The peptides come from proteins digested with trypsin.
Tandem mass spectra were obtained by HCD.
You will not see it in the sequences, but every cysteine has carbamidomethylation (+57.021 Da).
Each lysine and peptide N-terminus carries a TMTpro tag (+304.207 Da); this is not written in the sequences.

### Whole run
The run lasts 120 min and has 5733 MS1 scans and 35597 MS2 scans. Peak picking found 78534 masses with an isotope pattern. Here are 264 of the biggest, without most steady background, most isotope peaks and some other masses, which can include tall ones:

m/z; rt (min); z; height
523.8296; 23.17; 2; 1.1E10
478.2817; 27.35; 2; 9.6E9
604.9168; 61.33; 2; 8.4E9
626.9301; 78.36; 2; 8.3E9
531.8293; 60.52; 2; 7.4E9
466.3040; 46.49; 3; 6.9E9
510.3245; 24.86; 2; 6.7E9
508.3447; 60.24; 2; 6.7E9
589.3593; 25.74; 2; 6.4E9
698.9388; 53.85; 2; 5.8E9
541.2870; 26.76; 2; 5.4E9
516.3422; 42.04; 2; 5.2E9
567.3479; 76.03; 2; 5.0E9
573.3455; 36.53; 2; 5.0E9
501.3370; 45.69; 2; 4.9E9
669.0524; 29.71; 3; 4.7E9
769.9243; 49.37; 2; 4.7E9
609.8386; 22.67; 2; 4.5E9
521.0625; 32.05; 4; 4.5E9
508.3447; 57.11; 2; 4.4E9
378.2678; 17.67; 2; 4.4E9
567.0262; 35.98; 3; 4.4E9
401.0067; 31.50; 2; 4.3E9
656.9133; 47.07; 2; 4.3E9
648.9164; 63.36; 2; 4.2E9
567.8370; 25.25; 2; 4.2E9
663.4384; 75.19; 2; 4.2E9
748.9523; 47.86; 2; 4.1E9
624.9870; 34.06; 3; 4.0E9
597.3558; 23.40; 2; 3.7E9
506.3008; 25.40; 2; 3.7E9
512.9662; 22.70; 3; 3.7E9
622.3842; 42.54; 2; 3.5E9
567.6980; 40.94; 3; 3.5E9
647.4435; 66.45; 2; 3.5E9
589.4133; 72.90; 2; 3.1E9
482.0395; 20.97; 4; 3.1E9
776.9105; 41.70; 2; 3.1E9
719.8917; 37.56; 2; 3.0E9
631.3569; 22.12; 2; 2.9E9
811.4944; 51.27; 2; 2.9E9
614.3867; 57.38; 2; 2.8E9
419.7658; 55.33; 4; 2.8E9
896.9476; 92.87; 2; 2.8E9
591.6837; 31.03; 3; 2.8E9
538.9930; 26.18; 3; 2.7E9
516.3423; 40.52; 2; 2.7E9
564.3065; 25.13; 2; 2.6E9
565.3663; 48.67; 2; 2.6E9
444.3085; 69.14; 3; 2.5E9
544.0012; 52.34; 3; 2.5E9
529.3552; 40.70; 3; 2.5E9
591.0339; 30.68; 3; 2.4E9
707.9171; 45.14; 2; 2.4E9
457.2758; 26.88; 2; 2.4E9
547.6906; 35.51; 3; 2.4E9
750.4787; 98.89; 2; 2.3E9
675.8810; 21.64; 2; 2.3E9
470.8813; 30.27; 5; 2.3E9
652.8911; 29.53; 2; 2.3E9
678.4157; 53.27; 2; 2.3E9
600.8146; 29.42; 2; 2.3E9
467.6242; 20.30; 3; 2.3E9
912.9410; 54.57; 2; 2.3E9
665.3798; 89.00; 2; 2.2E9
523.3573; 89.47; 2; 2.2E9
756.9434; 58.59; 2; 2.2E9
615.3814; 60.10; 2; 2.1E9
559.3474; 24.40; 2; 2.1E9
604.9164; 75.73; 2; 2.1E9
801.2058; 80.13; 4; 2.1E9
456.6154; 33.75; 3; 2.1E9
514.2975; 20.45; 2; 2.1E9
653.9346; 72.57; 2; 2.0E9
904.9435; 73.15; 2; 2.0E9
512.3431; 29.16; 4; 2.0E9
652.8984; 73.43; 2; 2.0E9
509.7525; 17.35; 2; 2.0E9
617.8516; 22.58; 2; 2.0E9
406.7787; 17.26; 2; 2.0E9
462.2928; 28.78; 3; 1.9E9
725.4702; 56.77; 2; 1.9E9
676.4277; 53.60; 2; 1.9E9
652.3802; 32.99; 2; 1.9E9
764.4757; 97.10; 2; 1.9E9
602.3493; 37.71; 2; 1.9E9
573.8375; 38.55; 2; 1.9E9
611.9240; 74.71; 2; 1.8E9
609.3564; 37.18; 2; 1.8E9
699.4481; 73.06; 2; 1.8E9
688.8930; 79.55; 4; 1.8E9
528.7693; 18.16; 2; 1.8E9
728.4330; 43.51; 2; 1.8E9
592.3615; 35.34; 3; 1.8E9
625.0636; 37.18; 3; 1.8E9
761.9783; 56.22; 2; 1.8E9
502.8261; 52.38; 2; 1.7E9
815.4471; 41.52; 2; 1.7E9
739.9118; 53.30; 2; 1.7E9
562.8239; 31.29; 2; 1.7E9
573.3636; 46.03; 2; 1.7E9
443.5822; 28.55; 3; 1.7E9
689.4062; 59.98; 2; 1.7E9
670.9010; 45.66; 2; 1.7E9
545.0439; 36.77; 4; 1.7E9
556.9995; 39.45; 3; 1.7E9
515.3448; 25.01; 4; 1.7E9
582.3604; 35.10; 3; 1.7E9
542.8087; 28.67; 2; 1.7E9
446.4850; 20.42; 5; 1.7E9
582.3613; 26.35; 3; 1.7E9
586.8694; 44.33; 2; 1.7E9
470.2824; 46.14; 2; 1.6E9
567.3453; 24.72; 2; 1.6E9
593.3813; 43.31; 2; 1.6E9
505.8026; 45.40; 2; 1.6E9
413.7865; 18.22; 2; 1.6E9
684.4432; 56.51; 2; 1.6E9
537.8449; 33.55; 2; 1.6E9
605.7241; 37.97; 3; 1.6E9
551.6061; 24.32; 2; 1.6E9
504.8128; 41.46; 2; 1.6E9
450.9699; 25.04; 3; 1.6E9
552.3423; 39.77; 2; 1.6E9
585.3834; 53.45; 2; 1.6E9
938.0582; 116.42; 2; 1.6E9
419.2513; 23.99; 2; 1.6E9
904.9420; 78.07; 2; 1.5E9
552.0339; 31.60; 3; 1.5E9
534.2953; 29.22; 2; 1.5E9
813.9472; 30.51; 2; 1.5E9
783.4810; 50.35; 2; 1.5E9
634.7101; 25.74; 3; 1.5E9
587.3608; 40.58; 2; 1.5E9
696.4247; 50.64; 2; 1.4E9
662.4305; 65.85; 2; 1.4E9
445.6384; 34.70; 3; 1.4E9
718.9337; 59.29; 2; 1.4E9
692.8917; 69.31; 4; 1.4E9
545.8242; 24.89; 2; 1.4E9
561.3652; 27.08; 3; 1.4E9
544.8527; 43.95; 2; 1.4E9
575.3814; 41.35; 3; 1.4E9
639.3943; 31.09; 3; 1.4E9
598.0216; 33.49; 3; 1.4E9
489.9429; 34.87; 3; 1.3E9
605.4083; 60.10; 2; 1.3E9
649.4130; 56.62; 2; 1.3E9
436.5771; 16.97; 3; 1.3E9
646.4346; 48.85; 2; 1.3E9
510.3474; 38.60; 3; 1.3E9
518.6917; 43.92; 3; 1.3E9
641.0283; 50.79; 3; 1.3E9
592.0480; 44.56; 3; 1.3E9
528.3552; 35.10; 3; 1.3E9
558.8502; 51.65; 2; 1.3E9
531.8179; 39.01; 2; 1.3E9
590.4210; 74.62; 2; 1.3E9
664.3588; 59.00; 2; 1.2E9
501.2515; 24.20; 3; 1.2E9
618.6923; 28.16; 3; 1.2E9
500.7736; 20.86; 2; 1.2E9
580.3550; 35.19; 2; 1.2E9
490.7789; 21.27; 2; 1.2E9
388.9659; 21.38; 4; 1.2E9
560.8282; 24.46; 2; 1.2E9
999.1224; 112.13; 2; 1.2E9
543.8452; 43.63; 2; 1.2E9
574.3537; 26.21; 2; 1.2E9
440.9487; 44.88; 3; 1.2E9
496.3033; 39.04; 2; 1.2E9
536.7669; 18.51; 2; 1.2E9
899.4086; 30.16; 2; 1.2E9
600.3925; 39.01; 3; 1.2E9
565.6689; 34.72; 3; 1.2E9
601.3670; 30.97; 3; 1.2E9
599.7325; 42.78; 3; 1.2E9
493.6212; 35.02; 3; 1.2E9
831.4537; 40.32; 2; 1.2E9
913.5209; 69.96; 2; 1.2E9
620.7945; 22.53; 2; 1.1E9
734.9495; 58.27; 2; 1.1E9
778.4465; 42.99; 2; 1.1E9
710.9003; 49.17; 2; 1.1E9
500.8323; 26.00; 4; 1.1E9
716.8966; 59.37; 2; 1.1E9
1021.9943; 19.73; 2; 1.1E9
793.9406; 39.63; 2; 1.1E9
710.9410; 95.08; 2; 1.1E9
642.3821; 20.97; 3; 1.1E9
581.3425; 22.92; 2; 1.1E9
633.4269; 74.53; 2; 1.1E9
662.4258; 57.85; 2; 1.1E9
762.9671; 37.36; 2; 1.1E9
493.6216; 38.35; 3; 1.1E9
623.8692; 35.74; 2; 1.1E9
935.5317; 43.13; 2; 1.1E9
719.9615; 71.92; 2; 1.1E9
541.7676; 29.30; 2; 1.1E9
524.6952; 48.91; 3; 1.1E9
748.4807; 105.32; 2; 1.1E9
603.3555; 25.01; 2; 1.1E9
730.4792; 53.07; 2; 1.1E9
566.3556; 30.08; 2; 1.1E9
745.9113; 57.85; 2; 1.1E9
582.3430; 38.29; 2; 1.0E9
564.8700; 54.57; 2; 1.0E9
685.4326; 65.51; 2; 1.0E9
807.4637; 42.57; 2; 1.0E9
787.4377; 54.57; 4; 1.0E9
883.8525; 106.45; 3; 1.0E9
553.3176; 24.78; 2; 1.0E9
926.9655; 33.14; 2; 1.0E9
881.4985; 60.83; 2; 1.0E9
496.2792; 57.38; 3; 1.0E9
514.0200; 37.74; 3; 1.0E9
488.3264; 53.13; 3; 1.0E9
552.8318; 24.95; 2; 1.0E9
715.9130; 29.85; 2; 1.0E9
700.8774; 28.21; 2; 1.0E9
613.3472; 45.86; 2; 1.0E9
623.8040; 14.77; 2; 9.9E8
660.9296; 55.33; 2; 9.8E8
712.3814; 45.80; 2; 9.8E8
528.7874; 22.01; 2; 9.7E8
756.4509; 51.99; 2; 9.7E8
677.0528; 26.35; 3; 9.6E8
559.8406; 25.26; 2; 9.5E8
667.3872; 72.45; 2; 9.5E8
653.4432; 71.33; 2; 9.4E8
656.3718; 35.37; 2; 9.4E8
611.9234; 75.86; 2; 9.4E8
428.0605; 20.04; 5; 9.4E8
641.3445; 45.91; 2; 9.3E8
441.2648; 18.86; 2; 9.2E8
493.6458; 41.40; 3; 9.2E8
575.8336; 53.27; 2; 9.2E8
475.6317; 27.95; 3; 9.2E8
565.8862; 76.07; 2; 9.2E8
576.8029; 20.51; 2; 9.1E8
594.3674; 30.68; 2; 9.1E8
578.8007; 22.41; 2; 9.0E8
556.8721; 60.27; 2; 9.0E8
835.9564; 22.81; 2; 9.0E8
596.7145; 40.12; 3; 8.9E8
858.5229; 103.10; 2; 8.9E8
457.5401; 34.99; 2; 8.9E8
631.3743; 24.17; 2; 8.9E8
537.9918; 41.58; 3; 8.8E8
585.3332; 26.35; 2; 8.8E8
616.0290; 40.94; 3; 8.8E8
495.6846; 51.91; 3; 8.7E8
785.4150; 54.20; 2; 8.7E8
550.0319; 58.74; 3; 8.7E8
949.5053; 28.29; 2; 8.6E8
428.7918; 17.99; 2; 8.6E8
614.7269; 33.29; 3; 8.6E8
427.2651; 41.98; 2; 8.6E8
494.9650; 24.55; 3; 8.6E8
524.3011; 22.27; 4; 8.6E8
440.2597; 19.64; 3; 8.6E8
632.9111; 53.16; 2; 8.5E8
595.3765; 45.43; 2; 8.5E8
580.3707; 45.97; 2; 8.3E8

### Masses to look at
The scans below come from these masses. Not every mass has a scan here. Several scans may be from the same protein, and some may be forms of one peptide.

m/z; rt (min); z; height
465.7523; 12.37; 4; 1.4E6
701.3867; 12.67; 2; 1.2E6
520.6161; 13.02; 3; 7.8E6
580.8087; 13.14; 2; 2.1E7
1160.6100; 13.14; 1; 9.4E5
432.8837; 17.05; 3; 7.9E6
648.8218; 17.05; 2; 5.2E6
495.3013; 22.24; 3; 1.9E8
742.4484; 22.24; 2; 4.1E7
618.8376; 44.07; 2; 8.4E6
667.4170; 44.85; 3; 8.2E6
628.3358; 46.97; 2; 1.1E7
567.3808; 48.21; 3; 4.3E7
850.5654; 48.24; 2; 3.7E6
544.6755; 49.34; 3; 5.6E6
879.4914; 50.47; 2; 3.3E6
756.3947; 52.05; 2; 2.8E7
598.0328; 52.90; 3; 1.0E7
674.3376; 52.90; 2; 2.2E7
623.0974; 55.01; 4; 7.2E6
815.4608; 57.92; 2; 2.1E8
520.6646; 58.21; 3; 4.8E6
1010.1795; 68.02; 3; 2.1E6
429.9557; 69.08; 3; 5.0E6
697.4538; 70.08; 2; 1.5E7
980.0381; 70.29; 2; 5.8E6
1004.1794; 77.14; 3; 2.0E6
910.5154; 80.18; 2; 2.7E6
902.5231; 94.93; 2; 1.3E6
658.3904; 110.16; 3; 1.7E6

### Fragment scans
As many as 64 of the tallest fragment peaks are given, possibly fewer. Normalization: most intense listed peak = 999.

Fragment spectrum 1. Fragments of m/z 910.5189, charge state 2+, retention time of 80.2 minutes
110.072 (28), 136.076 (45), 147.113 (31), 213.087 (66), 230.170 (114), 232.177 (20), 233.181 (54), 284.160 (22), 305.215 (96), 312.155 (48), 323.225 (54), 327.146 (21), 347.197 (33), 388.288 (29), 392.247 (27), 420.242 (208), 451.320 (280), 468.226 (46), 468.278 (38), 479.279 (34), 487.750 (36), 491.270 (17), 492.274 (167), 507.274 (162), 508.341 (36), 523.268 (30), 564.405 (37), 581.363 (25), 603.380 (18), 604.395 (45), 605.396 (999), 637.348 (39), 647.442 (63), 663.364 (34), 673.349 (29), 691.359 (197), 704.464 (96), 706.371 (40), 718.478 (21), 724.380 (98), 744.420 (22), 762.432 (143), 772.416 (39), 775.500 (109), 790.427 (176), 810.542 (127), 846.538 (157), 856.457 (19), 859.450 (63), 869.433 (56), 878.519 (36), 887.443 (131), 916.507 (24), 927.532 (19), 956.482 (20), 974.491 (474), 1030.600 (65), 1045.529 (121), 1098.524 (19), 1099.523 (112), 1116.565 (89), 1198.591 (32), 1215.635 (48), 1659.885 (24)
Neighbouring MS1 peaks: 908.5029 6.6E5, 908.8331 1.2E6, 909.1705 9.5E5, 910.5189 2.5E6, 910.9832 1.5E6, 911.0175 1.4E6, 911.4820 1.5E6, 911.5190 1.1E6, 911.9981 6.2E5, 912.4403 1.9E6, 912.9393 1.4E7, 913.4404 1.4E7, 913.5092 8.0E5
Rank 1: YLMSGVM[Oxidation]APVK, good or YLM[Oxidation]SGVMAPVK, speculative
Localization is not certain.
Matched peaks under the best match:
- 451.320: y1
- 647.442: y3
- 718.478: y4
- 468.278: b1
- 581.363: b2
- 856.457: b5
- 878.519: p-CH4SO(2+)
- 136.076: imm(Y)
- 305.215: tag ion

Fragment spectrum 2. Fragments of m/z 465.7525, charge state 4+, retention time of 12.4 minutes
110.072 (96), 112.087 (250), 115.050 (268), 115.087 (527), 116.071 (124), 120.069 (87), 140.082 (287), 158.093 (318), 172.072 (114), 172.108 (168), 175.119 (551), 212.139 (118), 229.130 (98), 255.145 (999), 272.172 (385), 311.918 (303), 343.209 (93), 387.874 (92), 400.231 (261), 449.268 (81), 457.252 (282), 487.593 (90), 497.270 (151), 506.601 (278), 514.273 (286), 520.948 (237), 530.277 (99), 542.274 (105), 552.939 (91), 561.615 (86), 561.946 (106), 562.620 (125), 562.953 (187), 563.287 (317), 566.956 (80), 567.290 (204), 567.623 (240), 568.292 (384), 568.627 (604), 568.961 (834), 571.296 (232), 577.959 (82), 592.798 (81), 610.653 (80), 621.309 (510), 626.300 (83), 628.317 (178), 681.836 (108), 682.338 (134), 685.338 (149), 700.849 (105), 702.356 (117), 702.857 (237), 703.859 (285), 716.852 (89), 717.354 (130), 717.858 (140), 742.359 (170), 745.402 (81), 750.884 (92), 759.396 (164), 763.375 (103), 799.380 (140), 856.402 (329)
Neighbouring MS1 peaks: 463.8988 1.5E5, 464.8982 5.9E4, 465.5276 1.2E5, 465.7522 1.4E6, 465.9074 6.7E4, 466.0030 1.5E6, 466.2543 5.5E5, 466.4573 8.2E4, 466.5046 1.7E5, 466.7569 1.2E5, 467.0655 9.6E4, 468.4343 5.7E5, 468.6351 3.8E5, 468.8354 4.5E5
Rank 1: SGRGTGR[Dimethyl]GGGGGGGGGAPR, tentative or SGR[Dimethyl]GTGRGGGGGGGGGAPR, tentative
Localization is not certain.
Matched peaks under the best match:
- 175.119: y1
- 272.172: y2
- 343.209: y3
- 172.108: y3(2+)
- 400.231: y4
- 457.252: y5
- 229.130: y5(2+)
- 514.273: y6
- 571.296: y7
- 628.317: y8
- 685.338: y9
- 742.359: y10
- 799.380: y11
- 856.402: y12
- 449.268: b2
- 487.593: b15(3+)
- 759.396: b16(2+)
- 506.601: b16(3+)
- 530.277: b17(3+)
- 158.093: y1-NH3
- 255.145: y2-NH3
- 750.884: b16-NH3(2+)
- 115.050: internal GG
- 172.072: internal GGG
- 112.087: imm(R-NH3)

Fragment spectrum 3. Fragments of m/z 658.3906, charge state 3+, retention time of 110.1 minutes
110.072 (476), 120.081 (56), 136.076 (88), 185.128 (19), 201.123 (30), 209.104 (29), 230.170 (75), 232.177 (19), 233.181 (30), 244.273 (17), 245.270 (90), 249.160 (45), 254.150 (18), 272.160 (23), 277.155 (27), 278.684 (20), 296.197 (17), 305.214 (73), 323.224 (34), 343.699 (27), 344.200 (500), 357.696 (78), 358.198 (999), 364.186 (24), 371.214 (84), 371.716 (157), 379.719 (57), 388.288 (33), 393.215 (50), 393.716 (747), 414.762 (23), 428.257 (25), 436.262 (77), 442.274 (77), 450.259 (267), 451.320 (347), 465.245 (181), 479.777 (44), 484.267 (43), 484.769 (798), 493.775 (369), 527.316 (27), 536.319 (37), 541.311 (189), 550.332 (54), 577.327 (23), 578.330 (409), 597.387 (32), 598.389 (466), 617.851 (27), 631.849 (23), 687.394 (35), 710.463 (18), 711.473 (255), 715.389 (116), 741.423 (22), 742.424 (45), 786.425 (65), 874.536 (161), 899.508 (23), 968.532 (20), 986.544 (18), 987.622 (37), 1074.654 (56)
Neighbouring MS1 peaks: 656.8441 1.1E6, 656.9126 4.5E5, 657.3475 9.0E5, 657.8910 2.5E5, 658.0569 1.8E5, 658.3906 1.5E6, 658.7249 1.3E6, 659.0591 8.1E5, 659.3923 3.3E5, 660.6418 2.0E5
Rank 1: CIHALSLYLFK, firm
Matched peaks:
- 451.320: y1
- 598.389: y2
- 711.473: y3
- 874.536: y4
- 987.622: y5
- 1074.654: y6
- 465.245: b1
- 578.330: b2
- 715.389: b3
- 358.198: b3(2+)
- 786.425: b4
- 393.716: b4(2+)
- 899.508: b5
- 450.259: b5(2+)
- 986.544: b6
- 493.775: b6(2+)
- 631.849: b8(2+)
- 968.532: b6-H2O
- 484.769: b6-H2O(2+)
- 541.311: b7-H2O(2+)
- 550.332: a2
- 687.394: a3
- 185.128: internal AL
- 201.123: internal LS
- 209.104: internal HA
- 249.160: internal LY-CO
- 254.150: internal ALS-H2O
- 272.160: internal ALS
- 277.155: internal LY
- 364.186: internal SLY
- 110.072: imm(H)
- 120.081: imm(F)
- 136.076: imm(Y)
- 305.214: tag ion

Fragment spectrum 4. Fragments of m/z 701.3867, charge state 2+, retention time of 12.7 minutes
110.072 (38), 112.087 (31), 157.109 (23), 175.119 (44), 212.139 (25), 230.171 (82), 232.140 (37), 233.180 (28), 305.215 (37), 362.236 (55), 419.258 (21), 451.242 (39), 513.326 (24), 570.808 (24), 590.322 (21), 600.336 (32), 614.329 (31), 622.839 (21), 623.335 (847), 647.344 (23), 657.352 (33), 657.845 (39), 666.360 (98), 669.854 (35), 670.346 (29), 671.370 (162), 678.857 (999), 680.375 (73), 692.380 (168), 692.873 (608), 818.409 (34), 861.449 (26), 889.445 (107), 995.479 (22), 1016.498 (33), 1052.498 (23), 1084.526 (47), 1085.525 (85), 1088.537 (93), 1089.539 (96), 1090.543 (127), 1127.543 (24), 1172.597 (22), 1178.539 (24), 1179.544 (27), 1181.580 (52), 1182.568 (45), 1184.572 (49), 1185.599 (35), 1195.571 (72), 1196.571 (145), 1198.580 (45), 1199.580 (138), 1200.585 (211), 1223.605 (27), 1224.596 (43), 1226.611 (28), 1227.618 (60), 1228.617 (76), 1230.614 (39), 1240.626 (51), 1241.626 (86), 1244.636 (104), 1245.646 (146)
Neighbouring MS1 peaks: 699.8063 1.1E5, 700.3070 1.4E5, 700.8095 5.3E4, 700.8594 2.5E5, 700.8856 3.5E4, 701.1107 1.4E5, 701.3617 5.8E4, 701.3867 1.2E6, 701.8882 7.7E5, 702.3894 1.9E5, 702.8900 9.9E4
Rank 1: GGGGGGGGGAPR[Dimethyl]GR, fair
Matched peaks:
- 175.119: y1
- 232.140: y2
- 513.326: y4
- 362.236: b1
- 419.258: b2
- 590.322: b5
- 647.344: b6
- 818.409: b9
- 889.445: b10
- 614.329: b13(2+)
- 157.109: y1-H2O
- 861.449: a10
- 692.380: p-H2O(2+)
- 692.873: p-NH3(2+)
- 112.087: imm(R-NH3)
- 305.215: tag ion

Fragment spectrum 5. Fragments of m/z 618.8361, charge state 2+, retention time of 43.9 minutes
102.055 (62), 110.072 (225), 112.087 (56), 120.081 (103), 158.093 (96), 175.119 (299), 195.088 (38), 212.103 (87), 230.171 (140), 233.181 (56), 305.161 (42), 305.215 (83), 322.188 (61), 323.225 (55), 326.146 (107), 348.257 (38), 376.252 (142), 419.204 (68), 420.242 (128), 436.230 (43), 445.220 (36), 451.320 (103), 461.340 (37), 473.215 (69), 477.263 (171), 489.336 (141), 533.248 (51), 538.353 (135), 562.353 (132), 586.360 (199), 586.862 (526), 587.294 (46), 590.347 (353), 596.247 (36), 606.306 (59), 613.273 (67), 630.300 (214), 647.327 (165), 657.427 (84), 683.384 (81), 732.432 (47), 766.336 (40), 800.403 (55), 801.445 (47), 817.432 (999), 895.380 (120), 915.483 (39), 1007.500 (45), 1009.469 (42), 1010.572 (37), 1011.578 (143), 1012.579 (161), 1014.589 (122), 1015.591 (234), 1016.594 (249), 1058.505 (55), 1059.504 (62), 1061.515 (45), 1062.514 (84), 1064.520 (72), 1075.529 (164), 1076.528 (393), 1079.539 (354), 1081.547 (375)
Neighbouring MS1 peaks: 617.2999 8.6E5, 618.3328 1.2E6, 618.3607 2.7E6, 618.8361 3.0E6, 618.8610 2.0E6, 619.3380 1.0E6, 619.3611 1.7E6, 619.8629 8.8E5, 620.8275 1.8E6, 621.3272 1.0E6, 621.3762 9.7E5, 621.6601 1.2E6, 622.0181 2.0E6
Rank 1: DGLPNNFR, firm
Matched peaks:
- 175.119: y1
- 322.188: y2
- 436.230: y3
- 647.327: y5
- 817.432: y7
- 420.242: b1
- 477.263: b2
- 590.347: b3
- 801.445: b5
- 915.483: b6
- 158.093: y1-NH3
- 305.161: y2-NH3
- 419.204: y3-NH3
- 533.248: y4-NH3
- 630.300: y5-NH3
- 800.403: y7-NH3
- 562.353: a3
- 326.146: internal PNN
- 473.215: internal PNNF
- 112.087: imm(R-NH3)
- 120.081: imm(F)
- 305.215: tag ion
Probable co-eluting peptide: GDECELLGHSK/3 at m/z 618.33, with y1 451.320, y2 538.353, b3 606.306, y4 732.432, b4 766.336, b5 895.380

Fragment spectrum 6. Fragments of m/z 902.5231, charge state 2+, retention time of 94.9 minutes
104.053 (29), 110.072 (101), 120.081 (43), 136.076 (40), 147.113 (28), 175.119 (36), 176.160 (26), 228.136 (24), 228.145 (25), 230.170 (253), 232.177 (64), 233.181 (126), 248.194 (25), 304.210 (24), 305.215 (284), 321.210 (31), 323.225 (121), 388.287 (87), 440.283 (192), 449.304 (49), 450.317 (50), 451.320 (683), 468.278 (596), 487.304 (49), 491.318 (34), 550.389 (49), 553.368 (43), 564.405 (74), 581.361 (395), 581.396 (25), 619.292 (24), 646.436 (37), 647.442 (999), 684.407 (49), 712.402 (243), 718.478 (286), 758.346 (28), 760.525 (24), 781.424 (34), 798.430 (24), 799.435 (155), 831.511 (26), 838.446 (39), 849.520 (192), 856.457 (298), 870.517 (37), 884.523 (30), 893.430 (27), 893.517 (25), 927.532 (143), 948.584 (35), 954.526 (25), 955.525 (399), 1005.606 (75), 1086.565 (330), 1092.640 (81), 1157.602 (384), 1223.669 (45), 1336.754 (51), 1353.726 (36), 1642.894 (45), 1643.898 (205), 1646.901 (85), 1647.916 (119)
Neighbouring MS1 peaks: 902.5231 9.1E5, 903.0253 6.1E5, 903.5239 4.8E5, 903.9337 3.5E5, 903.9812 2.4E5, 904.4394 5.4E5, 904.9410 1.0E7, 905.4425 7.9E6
Against scan 1, the neutral mass is about 15.99 Da lighter. Recurring here: scan 1's b1, b2, b5, y1, y3 and y4.
Rank 1: YLMSGVMAPVK, firm
Matched peaks:
- 451.320: y1
- 550.389: y2
- 647.442: y3
- 718.478: y4
- 849.520: y5
- 948.584: y6
- 1005.606: y7
- 1092.640: y8
- 1336.754: y10
- 468.278: b1
- 581.361: b2
- 712.402: b3
- 799.435: b4
- 856.457: b5
- 955.525: b6
- 1086.565: b7
- 1157.602: b8
- 1353.726: b10
- 781.424: b4-H2O
- 838.446: b5-H2O
- 440.283: a1
- 553.368: a2
- 684.407: a3
- 927.532: a6
- 893.517: p-H2O(2+)
- 104.053: imm(M)
- 136.076: imm(Y)
- 305.215: tag ion

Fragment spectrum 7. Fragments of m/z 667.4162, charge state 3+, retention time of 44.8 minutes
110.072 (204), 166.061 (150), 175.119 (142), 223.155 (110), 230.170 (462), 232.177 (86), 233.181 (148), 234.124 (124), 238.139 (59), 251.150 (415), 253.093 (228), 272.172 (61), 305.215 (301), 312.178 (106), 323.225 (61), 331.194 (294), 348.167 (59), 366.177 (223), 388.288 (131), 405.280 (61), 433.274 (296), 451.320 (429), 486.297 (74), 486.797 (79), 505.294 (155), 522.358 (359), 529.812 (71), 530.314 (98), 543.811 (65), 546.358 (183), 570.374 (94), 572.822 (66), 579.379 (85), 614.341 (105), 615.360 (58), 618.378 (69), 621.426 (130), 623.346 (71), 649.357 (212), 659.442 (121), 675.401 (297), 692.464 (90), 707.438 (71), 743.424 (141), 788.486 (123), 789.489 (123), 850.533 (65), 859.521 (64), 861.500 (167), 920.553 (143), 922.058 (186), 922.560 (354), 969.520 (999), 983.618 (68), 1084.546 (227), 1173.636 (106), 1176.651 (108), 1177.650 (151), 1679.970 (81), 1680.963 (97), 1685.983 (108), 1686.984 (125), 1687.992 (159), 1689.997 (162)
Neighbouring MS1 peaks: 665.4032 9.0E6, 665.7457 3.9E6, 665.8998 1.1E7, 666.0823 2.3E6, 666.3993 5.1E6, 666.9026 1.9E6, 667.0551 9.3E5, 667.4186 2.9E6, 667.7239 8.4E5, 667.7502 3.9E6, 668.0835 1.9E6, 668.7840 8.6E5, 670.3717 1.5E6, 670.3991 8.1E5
Rank 1: QLLSDKQQK, good
Matched peaks:
- 451.320: y1
- 579.379: y2
- 707.438: y3
- 570.374: y4(2+)
- 433.274: b1
- 546.358: b2
- 659.442: b3
- 861.500: b5
- 405.280: a1
- 305.215: tag ion

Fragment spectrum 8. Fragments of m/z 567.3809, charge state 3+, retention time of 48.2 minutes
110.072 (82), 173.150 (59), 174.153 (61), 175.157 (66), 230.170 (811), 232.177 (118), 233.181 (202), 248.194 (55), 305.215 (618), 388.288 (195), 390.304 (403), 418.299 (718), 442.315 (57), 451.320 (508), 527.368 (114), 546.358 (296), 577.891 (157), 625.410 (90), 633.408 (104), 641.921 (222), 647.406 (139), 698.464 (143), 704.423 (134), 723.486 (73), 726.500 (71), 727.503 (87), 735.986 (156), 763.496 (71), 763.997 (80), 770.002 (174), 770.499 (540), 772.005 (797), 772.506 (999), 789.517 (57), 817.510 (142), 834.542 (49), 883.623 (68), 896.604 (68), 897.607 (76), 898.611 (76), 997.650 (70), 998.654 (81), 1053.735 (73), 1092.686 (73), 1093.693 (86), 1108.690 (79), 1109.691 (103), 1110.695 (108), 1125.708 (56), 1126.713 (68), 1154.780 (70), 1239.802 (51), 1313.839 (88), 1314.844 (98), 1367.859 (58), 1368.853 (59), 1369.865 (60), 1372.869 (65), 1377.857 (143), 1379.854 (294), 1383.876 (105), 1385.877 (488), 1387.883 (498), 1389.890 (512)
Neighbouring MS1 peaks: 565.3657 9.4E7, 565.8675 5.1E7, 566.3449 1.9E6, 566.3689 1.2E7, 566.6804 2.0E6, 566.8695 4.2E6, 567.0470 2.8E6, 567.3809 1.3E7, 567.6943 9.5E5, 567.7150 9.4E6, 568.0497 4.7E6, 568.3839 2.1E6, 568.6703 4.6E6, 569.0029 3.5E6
Rank 1: IQTGLKK, firm
Matched peaks:
- 451.320: y1
- 883.623: y2
- 442.315: y2(2+)
- 1053.735: y4
- 527.368: y4(2+)
- 1154.780: y5
- 577.891: y5(2+)
- 641.921: y6(2+)
- 418.299: b1
- 546.358: b2
- 647.406: b3
- 704.423: b4
- 817.510: b5
- 625.410: b6(2+)
- 633.408: y6-NH3(2+)
- 390.304: a1
- 789.517: a5
- 305.215: tag ion

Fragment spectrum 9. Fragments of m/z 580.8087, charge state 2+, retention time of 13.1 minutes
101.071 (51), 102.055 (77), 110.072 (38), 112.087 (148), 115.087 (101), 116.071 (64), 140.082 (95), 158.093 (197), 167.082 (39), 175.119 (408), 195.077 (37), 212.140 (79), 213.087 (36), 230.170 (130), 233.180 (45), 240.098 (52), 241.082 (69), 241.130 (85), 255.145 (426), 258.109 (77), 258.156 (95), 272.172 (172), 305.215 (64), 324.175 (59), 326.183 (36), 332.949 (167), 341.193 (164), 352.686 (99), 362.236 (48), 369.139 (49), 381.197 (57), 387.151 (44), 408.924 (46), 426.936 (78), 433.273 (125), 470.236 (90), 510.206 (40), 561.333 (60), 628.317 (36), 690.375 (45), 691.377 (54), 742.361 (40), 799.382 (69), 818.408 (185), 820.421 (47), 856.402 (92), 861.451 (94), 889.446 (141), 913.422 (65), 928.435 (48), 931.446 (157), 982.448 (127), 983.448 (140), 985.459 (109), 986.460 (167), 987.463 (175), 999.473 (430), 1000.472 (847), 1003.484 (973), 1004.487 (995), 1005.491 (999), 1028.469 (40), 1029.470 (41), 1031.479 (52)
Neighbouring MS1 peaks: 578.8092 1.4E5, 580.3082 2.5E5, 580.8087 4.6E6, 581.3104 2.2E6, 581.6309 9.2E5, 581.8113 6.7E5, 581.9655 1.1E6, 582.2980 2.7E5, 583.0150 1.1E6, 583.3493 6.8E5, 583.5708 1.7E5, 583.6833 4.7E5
Rank 1: GGGGGGGGGAPR, firm
Matched peaks:
- 175.119: y1
- 272.172: y2
- 628.317: y8
- 742.361: y10
- 799.382: y11
- 362.236: b1
- 818.408: b9
- 889.446: b10
- 158.093: y1-NH3
- 255.145: y2-NH3
- 326.183: y3-NH3
- 861.451: a10
- 112.087: imm(R-NH3)
- 305.215: tag ion

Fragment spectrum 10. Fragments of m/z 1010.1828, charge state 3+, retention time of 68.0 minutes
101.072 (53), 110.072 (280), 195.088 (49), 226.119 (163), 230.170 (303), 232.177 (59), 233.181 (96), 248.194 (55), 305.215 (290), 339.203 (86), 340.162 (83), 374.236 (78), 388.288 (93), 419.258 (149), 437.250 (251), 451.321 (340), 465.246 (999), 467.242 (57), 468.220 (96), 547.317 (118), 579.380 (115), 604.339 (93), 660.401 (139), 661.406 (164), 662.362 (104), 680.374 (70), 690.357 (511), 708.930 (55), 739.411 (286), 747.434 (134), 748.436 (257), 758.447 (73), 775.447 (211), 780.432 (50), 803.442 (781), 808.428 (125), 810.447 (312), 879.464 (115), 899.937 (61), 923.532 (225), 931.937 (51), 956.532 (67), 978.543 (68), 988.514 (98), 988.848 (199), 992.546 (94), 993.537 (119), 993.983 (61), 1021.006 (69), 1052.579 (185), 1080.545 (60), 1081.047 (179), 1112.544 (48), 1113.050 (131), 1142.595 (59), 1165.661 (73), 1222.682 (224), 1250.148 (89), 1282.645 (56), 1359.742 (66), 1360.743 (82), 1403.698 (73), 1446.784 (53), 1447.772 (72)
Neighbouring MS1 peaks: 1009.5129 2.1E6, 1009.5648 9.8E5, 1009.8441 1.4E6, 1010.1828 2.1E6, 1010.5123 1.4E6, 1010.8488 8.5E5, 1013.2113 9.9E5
Rank 1: CPQLPGGGAQM[Oxidation]YSHGIELACQK with an M+2 precursor, firm
Matched peaks:
- 451.321: y1
- 579.380: y2
- 739.411: y3
- 810.447: y4
- 923.532: y5
- 1052.579: y6
- 1165.661: y7
- 1222.682: y8
- 1359.742: y9
- 680.374: y9(2+)
- 1446.784: y10
- 1112.544: y18(2+)
- 465.246: b1
- 690.357: b3
- 803.442: b4
- 1142.595: b9
- 1080.545: y18-CH4SO(2+)
- 437.250: a1
- 662.362: a3
- 775.447: a4
- 195.088: internal HG
- 226.119: internal PQ
- 339.203: internal PQL
- 340.162: internal PGGGA
- 468.220: internal PGGGAQ
- 101.072: imm(Q)
- 110.072: imm(H)
- 305.215: tag ion
- 1081.047: y18-CH4SO(2+) 13C
- 1113.050: y18(2+) 13C
- 1360.743: y9 13C

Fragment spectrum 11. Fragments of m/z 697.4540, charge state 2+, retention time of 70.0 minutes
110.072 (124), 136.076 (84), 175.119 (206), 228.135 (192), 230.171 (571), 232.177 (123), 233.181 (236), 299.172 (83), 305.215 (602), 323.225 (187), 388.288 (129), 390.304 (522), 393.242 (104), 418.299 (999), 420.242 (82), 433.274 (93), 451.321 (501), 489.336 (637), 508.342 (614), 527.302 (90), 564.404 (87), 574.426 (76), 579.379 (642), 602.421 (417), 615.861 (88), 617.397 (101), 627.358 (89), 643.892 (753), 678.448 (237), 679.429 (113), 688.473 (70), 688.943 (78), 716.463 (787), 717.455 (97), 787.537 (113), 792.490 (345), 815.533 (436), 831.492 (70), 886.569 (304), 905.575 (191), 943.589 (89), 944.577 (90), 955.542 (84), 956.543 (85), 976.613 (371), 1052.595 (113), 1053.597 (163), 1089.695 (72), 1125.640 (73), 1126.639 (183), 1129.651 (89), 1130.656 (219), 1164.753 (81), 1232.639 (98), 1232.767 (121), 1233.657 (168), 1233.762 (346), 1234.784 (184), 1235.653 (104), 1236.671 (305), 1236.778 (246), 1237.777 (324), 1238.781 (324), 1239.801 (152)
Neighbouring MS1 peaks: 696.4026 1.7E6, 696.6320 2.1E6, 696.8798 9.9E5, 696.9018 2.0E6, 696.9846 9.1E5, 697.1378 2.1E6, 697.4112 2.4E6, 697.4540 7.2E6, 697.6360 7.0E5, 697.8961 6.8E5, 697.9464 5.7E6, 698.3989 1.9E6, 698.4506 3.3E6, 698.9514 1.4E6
Rank 1: IALNVAGK, firm
Matched peaks:
- 451.321: y1
- 508.342: y2
- 579.379: y3
- 678.448: y4
- 792.490: y5
- 905.575: y6
- 976.613: y7
- 418.299: b1
- 489.336: b2
- 602.421: b3
- 716.463: b4
- 815.533: b5
- 886.569: b6
- 943.589: b7
- 390.304: a1
- 574.426: a3
- 688.473: a4
- 787.537: a5
- 688.943: p-NH3(2+)
- 228.135: internal LN
- 299.172: internal ALN
- 305.215: tag ion

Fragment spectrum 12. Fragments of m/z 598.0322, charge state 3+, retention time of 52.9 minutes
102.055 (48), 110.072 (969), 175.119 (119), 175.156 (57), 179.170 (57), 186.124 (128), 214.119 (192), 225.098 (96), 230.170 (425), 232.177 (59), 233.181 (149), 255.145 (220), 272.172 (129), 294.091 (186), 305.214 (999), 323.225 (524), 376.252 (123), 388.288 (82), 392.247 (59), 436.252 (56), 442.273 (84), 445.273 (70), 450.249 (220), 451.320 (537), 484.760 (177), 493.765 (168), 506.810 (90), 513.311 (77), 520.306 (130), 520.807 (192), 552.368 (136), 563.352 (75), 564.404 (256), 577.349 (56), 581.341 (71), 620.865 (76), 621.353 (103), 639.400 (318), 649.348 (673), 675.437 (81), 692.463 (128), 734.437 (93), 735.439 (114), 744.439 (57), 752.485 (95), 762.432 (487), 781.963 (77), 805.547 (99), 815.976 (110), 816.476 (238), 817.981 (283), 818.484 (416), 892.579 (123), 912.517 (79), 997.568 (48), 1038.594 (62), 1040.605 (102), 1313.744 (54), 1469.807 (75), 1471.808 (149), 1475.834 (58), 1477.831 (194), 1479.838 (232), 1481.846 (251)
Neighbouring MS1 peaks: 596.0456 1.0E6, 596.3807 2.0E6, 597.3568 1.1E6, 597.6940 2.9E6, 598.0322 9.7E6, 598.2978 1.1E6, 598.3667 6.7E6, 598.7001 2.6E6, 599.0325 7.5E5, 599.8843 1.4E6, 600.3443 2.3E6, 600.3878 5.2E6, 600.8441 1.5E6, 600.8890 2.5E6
Rank 1: SQEIHSLQLK with an M+1 precursor, good
Matched peaks:
- 451.320: y1
- 564.404: y2
- 692.463: y3
- 805.547: y4
- 892.579: y5
- 392.247: b1
- 520.306: b2
- 649.348: b3
- 762.432: b4
- 450.249: b5(2+)
- 493.765: b6(2+)
- 675.437: y3-NH3
- 506.810: y6-NH3(2+)
- 563.352: y7-NH3(2+)
- 484.760: b6-H2O(2+)
- 621.353: a3
- 734.437: a4
- 102.055: imm(E)
- 110.072: imm(H)
- 305.214: tag ion
- 735.439: a4 13C

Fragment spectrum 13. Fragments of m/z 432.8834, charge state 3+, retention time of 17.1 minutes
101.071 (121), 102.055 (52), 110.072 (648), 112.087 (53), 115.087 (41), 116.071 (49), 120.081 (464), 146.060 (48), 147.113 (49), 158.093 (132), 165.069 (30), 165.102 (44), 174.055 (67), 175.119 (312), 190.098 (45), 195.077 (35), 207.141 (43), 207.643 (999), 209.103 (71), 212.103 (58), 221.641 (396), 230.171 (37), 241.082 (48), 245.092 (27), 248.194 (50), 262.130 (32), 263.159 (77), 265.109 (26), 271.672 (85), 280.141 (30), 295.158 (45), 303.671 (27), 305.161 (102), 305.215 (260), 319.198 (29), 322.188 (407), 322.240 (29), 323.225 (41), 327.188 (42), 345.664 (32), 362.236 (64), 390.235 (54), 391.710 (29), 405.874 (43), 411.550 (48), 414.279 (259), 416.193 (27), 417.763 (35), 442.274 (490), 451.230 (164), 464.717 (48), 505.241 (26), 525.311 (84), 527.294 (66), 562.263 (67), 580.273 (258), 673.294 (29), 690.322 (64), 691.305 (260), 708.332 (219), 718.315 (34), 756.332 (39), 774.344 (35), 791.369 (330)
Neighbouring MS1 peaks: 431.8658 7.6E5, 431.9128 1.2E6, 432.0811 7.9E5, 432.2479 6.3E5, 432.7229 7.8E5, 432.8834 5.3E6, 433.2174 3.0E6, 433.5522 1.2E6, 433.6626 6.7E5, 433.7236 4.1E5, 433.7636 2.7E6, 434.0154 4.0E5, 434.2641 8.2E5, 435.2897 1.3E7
Rank 1: HM[Oxidation]QEEFR, firm
Matched peaks:
- 175.119: y1
- 322.188: y2
- 451.230: y3
- 580.273: y4
- 708.332: y5
- 442.274: b1
- 221.641: b1(2+)
- 295.158: b2(2+)
- 158.093: y1-NH3
- 305.161: y2-NH3
- 562.263: y4-H2O
- 690.322: y5-H2O
- 691.305: y5-NH3
- 345.664: y5-H2O(2+)
- 791.369: y6-CH4SO
- 525.311: b2-CH4SO
- 414.279: a1
- 411.550: p-CH4SO(3+)
- 101.071: imm(Q)
- 102.055: imm(E)
- 110.072: imm(H)
- 112.087: imm(R-NH3)
- 120.081: imm(F)
- 305.215: tag ion

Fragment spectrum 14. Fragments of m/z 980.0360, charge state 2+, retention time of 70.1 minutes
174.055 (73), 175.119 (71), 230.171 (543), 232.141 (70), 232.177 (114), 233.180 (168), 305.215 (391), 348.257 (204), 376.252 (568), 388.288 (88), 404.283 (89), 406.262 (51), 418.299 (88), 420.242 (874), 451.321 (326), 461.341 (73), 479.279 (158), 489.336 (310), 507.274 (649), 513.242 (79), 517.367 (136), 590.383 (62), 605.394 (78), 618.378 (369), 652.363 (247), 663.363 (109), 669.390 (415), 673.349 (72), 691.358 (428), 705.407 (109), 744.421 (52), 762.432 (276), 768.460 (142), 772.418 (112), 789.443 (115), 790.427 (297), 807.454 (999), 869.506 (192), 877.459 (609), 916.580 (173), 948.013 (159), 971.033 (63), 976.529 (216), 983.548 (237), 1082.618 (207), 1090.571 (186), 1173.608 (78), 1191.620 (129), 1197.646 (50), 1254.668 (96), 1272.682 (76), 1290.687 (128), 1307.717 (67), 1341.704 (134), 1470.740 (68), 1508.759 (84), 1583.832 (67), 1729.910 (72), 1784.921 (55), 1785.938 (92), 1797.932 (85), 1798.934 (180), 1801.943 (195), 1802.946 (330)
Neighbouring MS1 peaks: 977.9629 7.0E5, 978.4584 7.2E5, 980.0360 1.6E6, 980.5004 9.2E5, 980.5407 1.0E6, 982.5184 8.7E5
Rank 1: ALESGDVNTVW[Dioxidation]K, good
Matched peaks:
- 451.321: y1
- 669.390: y2
- 768.460: y3
- 869.506: y4
- 983.548: y5
- 1082.618: y6
- 1197.646: y7
- 1254.668: y8
- 1341.704: y9
- 1470.740: y10
- 1583.832: y11
- 376.252: b1
- 489.336: b2
- 618.378: b3
- 705.407: b4
- 762.432: b5
- 877.459: b6
- 976.529: b7
- 1090.571: b8
- 1191.620: b9
- 1290.687: b10
- 1508.759: b11
- 652.363: y2-NH3
- 744.421: b5-H2O
- 1173.608: b9-H2O
- 1272.682: b10-H2O
- 348.257: a1
- 461.341: a2
- 590.383: a3
- 971.033: p-H2O(2+)
- 305.215: tag ion

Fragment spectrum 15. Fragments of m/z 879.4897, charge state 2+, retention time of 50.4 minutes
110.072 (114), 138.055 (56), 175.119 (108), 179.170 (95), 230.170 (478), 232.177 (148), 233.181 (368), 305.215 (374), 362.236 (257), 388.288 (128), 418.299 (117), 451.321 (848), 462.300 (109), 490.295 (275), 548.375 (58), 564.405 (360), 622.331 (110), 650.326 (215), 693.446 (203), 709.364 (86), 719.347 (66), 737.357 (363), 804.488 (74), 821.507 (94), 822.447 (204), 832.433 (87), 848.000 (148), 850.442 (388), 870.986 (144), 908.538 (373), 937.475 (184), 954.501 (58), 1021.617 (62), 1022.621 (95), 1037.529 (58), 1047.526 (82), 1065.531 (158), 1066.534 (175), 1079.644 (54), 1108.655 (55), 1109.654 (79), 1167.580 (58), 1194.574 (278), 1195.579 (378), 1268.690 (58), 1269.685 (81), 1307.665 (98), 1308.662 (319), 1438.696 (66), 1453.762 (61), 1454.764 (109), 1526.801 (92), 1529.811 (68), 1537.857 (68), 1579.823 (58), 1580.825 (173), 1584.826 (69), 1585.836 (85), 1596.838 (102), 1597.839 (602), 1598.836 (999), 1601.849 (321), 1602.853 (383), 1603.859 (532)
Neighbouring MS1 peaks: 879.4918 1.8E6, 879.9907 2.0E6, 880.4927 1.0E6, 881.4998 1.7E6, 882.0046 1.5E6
Rank 1: GQCSISQELK, firm
Matched peaks:
- 451.321: y1
- 564.405: y2
- 693.446: y3
- 821.507: y4
- 908.538: y5
- 1021.617: y6
- 1108.655: y7
- 1268.690: y8
- 362.236: b1
- 490.295: b2
- 650.326: b3
- 737.357: b4
- 850.442: b5
- 937.475: b6
- 1065.531: b7
- 1194.574: b8
- 1307.665: b9
- 719.347: b4-H2O
- 832.433: b5-H2O
- 1047.526: b7-H2O
- 462.300: a2
- 622.331: a3
- 709.364: a4
- 822.447: a5
- 305.215: tag ion
- 1066.534: b7 13C
- 1195.579: b8 13C
- 1269.685: y8 13C

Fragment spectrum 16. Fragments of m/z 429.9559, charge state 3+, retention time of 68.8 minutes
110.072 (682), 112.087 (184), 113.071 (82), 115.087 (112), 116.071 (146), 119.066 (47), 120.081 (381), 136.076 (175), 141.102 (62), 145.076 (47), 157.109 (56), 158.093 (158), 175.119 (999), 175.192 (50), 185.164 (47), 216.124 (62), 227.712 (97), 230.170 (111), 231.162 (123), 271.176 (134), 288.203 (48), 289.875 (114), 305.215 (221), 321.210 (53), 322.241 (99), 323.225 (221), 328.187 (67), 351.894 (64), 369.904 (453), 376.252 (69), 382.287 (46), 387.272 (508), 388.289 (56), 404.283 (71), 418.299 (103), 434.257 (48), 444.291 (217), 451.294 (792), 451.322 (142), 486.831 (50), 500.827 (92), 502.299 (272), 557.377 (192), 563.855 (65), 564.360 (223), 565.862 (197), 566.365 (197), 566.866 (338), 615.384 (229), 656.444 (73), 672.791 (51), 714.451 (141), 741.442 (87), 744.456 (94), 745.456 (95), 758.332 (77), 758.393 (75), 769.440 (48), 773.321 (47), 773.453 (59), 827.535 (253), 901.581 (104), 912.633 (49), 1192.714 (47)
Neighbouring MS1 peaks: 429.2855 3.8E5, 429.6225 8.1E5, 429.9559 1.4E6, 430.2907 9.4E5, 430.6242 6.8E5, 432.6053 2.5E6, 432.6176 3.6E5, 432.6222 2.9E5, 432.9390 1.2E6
Rank 1: RLIVDVIR, fair
Matched peaks:
- 175.119: y1
- 288.203: y2
- 387.272: y3
- 502.299: y4
- 714.451: y6
- 827.535: y7
- 231.162: b1(2+)
- 901.581: b5
- 451.294: b5(2+)
- 500.827: b6(2+)
- 157.109: y1-H2O
- 158.093: y1-NH3
- 271.176: y2-NH3
- 328.187: internal IVD
- 112.087: imm(R-NH3)
- 305.215: tag ion

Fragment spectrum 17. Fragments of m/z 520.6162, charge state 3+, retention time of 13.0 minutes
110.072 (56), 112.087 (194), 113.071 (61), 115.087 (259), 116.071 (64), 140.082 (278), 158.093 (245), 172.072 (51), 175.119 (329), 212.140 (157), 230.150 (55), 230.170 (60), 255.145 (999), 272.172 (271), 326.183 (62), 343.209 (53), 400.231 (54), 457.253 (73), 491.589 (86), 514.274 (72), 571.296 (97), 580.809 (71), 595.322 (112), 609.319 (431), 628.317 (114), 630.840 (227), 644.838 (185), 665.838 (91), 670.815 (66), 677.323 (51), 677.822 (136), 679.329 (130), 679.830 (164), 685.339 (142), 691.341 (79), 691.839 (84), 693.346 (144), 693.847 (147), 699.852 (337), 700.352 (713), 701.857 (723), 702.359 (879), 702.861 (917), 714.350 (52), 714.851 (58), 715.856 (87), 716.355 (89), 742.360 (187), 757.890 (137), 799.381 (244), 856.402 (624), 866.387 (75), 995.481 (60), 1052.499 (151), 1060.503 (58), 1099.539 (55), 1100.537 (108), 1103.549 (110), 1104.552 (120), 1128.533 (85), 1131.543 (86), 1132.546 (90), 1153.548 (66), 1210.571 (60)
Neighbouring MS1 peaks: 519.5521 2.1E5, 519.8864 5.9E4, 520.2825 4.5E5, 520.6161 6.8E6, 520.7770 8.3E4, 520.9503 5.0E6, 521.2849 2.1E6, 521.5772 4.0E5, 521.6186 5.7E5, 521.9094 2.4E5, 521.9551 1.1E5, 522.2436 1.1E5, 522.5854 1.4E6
Against scan 9, the neutral mass is about 399.22 Da heavier. Shared peaks include that scan's y1, y2, y8, y10 and y11.
Rank 1: GTGR[Dimethyl]GGGGGGGGGAPR, fair
Matched peaks:
- 175.119: y1
- 272.172: y2
- 343.209: y3
- 400.231: y4
- 457.253: y5
- 514.274: y6
- 571.296: y7
- 628.317: y8
- 685.339: y9
- 742.360: y10
- 799.381: y11
- 856.402: y12
- 580.809: b12(2+)
- 609.319: b13(2+)
- 644.838: b14(2+)
- 158.093: y1-NH3
- 255.145: y2-NH3
- 326.183: y3-NH3
- 172.072: internal GGG
- 112.087: imm(R-NH3)

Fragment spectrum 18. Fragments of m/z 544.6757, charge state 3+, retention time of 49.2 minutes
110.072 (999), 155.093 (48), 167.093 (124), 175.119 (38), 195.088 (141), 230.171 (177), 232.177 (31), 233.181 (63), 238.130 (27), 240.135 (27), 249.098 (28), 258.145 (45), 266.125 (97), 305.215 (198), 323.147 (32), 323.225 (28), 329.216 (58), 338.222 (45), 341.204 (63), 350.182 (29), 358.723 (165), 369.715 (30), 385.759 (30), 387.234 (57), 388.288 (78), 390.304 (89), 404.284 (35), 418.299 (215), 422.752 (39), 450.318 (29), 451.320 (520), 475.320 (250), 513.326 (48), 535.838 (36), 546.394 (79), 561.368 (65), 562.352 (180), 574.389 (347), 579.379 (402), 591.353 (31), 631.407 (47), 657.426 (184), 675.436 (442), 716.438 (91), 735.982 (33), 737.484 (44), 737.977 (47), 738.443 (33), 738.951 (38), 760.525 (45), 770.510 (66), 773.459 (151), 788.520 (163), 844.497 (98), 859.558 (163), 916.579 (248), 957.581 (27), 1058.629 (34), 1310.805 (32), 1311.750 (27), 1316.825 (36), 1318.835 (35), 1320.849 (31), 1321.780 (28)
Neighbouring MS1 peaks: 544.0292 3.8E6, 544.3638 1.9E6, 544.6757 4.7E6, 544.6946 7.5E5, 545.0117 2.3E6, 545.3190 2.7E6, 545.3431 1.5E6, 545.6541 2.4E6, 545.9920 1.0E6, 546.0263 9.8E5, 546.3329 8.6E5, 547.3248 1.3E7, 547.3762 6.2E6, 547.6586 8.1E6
Rank 1: IGVTLAGHQK, firm
Matched peaks:
- 451.320: y1
- 579.379: y2
- 716.438: y3
- 358.723: y3(2+)
- 773.459: y4
- 387.234: y4(2+)
- 844.497: y5
- 422.752: y5(2+)
- 957.581: y6
- 1058.629: y7
- 418.299: b1
- 475.320: b2
- 574.389: b3
- 675.436: b4
- 788.520: b5
- 859.558: b6
- 916.579: b7
- 591.353: b9(2+)
- 561.368: y2-H2O
- 562.352: y2-NH3
- 657.426: b4-H2O
- 770.510: b5-H2O
- 390.304: a1
- 546.394: a3
- 760.525: a5
- 167.093: internal GH-CO
- 195.088: internal GH
- 238.130: internal HQ-CO
- 240.135: internal GVT-H2O
- 258.145: internal GVT
- 266.125: internal HQ
- 323.147: internal GHQ
- 110.072: imm(H)
- 305.215: tag ion

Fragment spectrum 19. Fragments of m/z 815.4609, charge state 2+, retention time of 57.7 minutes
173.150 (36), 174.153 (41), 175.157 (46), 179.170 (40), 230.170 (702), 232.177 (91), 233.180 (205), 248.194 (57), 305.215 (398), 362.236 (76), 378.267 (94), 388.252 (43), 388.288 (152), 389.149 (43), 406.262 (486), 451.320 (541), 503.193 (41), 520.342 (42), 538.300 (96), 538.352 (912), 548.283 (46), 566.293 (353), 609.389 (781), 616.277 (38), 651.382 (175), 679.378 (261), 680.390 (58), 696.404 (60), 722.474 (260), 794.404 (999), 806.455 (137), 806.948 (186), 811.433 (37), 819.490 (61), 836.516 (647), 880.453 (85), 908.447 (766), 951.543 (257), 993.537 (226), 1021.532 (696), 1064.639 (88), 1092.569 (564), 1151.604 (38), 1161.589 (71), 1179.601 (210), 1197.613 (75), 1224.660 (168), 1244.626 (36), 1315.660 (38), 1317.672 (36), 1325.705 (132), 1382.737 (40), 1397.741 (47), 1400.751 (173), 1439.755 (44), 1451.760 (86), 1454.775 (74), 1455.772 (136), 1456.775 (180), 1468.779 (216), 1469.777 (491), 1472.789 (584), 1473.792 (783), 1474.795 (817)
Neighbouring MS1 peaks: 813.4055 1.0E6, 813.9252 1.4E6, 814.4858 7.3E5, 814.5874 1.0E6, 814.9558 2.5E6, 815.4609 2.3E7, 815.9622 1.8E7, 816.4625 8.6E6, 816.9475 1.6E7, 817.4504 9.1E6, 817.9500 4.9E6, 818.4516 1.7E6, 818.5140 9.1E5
Rank 1: TCLDNLASK, firm
Matched peaks:
- 451.320: y1
- 538.352: y2
- 609.389: y3
- 722.474: y4
- 836.516: y5
- 951.543: y6
- 1224.660: y8
- 406.262: b1
- 566.293: b2
- 679.378: b3
- 794.404: b4
- 908.447: b5
- 1021.532: b6
- 1092.569: b7
- 1179.601: b8
- 520.342: y2-H2O
- 819.490: y5-NH3
- 548.283: b2-H2O
- 1161.589: b8-H2O
- 378.267: a1
- 538.300: a2
- 651.382: a3
- 880.453: a5
- 993.537: a6
- 1151.604: a8
- 806.455: p-H2O(2+)
- 806.948: p-NH3(2+)
- 389.149: internal CLD
- 503.193: internal CLDN
- 305.215: tag ion

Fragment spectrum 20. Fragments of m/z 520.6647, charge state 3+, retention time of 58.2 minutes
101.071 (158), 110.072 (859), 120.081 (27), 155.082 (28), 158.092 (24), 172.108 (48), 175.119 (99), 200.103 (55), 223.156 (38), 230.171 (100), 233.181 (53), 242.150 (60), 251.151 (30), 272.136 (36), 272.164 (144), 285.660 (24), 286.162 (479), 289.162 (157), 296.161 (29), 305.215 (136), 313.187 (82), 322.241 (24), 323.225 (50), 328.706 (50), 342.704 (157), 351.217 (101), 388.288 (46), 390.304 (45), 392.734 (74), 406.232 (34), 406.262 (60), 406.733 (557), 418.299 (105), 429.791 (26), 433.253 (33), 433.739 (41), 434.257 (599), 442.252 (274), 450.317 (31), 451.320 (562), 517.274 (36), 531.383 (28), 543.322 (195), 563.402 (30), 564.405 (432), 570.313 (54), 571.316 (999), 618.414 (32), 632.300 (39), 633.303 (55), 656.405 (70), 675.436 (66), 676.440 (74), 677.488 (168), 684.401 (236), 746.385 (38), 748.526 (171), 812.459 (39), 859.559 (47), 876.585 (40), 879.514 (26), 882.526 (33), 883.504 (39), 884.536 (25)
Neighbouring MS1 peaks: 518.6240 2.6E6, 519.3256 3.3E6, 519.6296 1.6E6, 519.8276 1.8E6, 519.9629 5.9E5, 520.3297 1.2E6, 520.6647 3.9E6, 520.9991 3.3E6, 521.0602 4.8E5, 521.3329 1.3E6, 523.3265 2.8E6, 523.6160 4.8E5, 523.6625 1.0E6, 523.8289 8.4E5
Rank 1: EHIQALLK, firm
Matched peaks:
- 451.320: y1
- 564.405: y2
- 677.488: y3
- 748.526: y4
- 876.585: y5
- 434.257: b1
- 571.316: b2
- 286.162: b2(2+)
- 684.401: b3
- 342.704: b3(2+)
- 812.459: b4
- 406.733: b4(2+)
- 883.504: b5
- 442.252: b5(2+)
- 859.559: y5-NH3
- 433.739: b5-NH3(2+)
- 406.262: a1
- 543.322: a2
- 656.405: a3
- 172.108: internal QA-CO
- 200.103: internal QA
- 223.156: internal HI-CO
- 242.150: internal IQ
- 251.151: internal HI
- 313.187: internal IQA
- 101.071: imm(Q)
- 110.072: imm(H)
- 305.215: tag ion
Probable co-eluting peptide: IISGHIDLDNR/3 at m/z 519.63, with y1 175.119, y2 289.162, y4 517.274, b2 531.383, b3 618.414, y5 632.300, b4 675.436

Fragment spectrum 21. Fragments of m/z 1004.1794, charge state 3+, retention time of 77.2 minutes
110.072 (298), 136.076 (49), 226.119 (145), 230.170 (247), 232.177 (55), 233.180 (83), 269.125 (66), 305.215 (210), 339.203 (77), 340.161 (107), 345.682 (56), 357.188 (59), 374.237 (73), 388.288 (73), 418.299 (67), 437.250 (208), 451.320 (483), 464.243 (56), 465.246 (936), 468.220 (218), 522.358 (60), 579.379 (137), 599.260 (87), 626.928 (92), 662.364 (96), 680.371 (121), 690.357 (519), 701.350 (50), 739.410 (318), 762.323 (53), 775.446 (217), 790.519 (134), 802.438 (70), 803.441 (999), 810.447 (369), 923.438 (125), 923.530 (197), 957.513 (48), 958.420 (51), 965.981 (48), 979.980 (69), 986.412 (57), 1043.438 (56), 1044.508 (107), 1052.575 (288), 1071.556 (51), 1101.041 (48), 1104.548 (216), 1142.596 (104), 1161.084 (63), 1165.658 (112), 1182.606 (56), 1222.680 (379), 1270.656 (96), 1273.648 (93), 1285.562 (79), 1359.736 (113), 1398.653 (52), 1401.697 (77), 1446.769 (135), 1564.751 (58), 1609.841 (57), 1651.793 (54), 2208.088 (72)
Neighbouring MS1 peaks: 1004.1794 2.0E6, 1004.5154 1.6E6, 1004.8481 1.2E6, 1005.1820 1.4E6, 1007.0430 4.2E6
Rank 1: CPQLPGGGAQMYSHGIELACQK, firm
Matched peaks:
- 451.320: y1
- 579.379: y2
- 739.410: y3
- 810.447: y4
- 923.530: y5
- 1052.575: y6
- 1165.658: y7
- 1222.680: y8
- 1359.736: y9
- 680.371: y9(2+)
- 1446.769: y10
- 1609.841: y11
- 2208.088: y18
- 1104.548: y18(2+)
- 1161.084: y19(2+)
- 1273.648: y21(2+)
- 465.246: b1
- 690.357: b3
- 803.441: b4
- 957.513: b6
- 1071.556: b8
- 1142.596: b9
- 1270.656: b10
- 1401.697: b11
- 1564.751: b12
- 1651.793: b13
- 923.438: b15(2+)
- 979.980: b16(2+)
- 1044.508: b17(2+)
- 1101.041: b18(2+)
- 437.250: a1
- 662.364: a3
- 775.446: a4
- 226.119: internal PQ
- 269.125: internal PGGG
- 339.203: internal PQL
- 340.161: internal PGGGA
- 468.220: internal PGGGAQ
- 110.072: imm(H)
- 136.076: imm(Y)
- 305.215: tag ion

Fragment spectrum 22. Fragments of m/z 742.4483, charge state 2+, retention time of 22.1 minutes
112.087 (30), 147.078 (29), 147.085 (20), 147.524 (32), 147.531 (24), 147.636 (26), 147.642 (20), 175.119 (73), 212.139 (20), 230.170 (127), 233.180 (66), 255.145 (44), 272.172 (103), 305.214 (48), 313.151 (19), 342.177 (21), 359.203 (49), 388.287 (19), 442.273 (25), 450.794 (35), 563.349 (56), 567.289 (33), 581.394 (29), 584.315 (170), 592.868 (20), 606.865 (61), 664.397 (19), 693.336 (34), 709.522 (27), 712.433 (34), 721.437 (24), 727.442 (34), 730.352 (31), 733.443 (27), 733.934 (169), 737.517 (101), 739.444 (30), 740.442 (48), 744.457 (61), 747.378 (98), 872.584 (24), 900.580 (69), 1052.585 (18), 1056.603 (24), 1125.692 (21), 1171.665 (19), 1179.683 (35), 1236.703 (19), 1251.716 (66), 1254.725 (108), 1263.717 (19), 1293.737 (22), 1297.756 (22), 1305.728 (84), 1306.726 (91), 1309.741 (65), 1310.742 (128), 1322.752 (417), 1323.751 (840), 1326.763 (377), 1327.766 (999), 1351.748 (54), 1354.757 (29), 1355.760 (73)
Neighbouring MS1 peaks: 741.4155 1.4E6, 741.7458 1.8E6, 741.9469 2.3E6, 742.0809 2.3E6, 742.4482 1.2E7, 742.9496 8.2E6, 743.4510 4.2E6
Rank 1: KYPQSPR, firm
Matched peaks:
- 175.119: y1
- 272.172: y2
- 359.203: y3
- 584.315: y5
- 747.378: y6
- 737.517: b1
- 900.580: b2
- 1125.692: b4
- 563.349: b4(2+)
- 606.865: b5(2+)
- 255.145: y2-NH3
- 342.177: y3-NH3
- 567.289: y5-NH3
- 730.352: y6-NH3
- 709.522: a1
- 872.584: a2
- 733.443: p-H2O(2+)
- 733.934: p-NH3(2+)
- 313.151: internal PQS
- 112.087: imm(R-NH3)
- 305.214: tag ion

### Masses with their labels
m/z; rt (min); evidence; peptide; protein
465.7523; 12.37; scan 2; SGRGTGR[Dimethyl]GGGGGGGGGAPR (site uncertain); SRSF1
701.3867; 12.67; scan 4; GGGGGGGGGAPR[Dimethyl]GR (uncertain); SRSF1, if the peptide is right
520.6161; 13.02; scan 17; GTGR[Dimethyl]GGGGGGGGGAPR (uncertain); SRSF1, if the peptide is right
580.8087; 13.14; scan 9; GGGGGGGGGAPR; SRSF1
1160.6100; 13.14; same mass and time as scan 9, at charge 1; GGGGGGGGGAPR; SRSF1
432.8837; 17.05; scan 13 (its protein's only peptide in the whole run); HM[Oxidation]QEEFR; PIGO (rests on one peptide)
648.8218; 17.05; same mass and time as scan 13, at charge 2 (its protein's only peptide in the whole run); HM[Oxidation]QEEFR; PIGO (rests on one peptide)
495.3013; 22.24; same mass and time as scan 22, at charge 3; KYPQSPR; ASPH
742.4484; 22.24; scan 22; KYPQSPR; ASPH
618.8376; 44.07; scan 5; DGLPNNFR; TRAPPC8
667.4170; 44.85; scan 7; QLLSDKQQK; IQGAP1
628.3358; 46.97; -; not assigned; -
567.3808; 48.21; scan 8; IQTGLKK; IQGAP1
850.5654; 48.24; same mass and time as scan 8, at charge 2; IQTGLKK; IQGAP1
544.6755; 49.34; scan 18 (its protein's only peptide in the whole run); IGVTLAGHQK; EPHB3 (or a close relative) (rests on one peptide)
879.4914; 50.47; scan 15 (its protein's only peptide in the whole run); GQCSISQELK; ANKRD11 (rests on one peptide)
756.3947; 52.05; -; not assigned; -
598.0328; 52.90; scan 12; SQEIHSLQLK with an M+1 precursor; TRAPPC8
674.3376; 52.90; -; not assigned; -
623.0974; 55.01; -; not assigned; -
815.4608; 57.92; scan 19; TCLDNLASK; IQGAP1
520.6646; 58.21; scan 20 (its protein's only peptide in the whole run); EHIQALLK; SESN2 (rests on one peptide)
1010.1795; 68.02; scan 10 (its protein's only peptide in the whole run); CPQLPGGGAQM[Oxidation]YSHGIELACQK with an M+2 precursor; CDC37L1 (rests on one peptide)
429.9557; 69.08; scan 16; RLIVDVIR (uncertain); IQGAP1, if the peptide is right
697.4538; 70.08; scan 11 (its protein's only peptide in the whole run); IALNVAGK; TBC1D23 (rests on one peptide)
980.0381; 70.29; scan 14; ALESGDVNTVW[Dioxidation]K; IQGAP1
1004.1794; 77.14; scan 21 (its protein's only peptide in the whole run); CPQLPGGGAQMYSHGIELACQK; CDC37L1 (rests on one peptide)
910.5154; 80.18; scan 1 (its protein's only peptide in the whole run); YLMSGVM[Oxidation]APVK (site uncertain); GBA2 (rests on one peptide)
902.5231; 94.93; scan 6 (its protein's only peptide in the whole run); YLMSGVMAPVK; GBA2 (rests on one peptide)
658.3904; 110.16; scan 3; CIHALSLYLFK; IQGAP1 (or a close relative)

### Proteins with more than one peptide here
- Scans 2 and 9: 2 peptides of Serine/arginine-rich splicing factor 1 (SRSF1, Q07955). These scans cover residues 91-109 of its 248 residues. Scans 4 and 17 may belong here too.
- Scans 3, 7, 8, 14 and 19: 5 peptides of Ras GTPase-activating-like protein IQGAP1 (IQGAP1, P46940). These scans cover residues 151-161, 349-357, 466-477, 1459-1465 and 1533-1541 of its 1657 residues. 1 of the peptides could also come from a close relative. Scan 16 may belong here too.
- Scans 5 and 12: 2 peptides of Trafficking protein particle complex subunit 8 (TRAPPC8, Q9Y2L5). These scans cover residues 289-296 and 1382-1391 of its 1435 residues.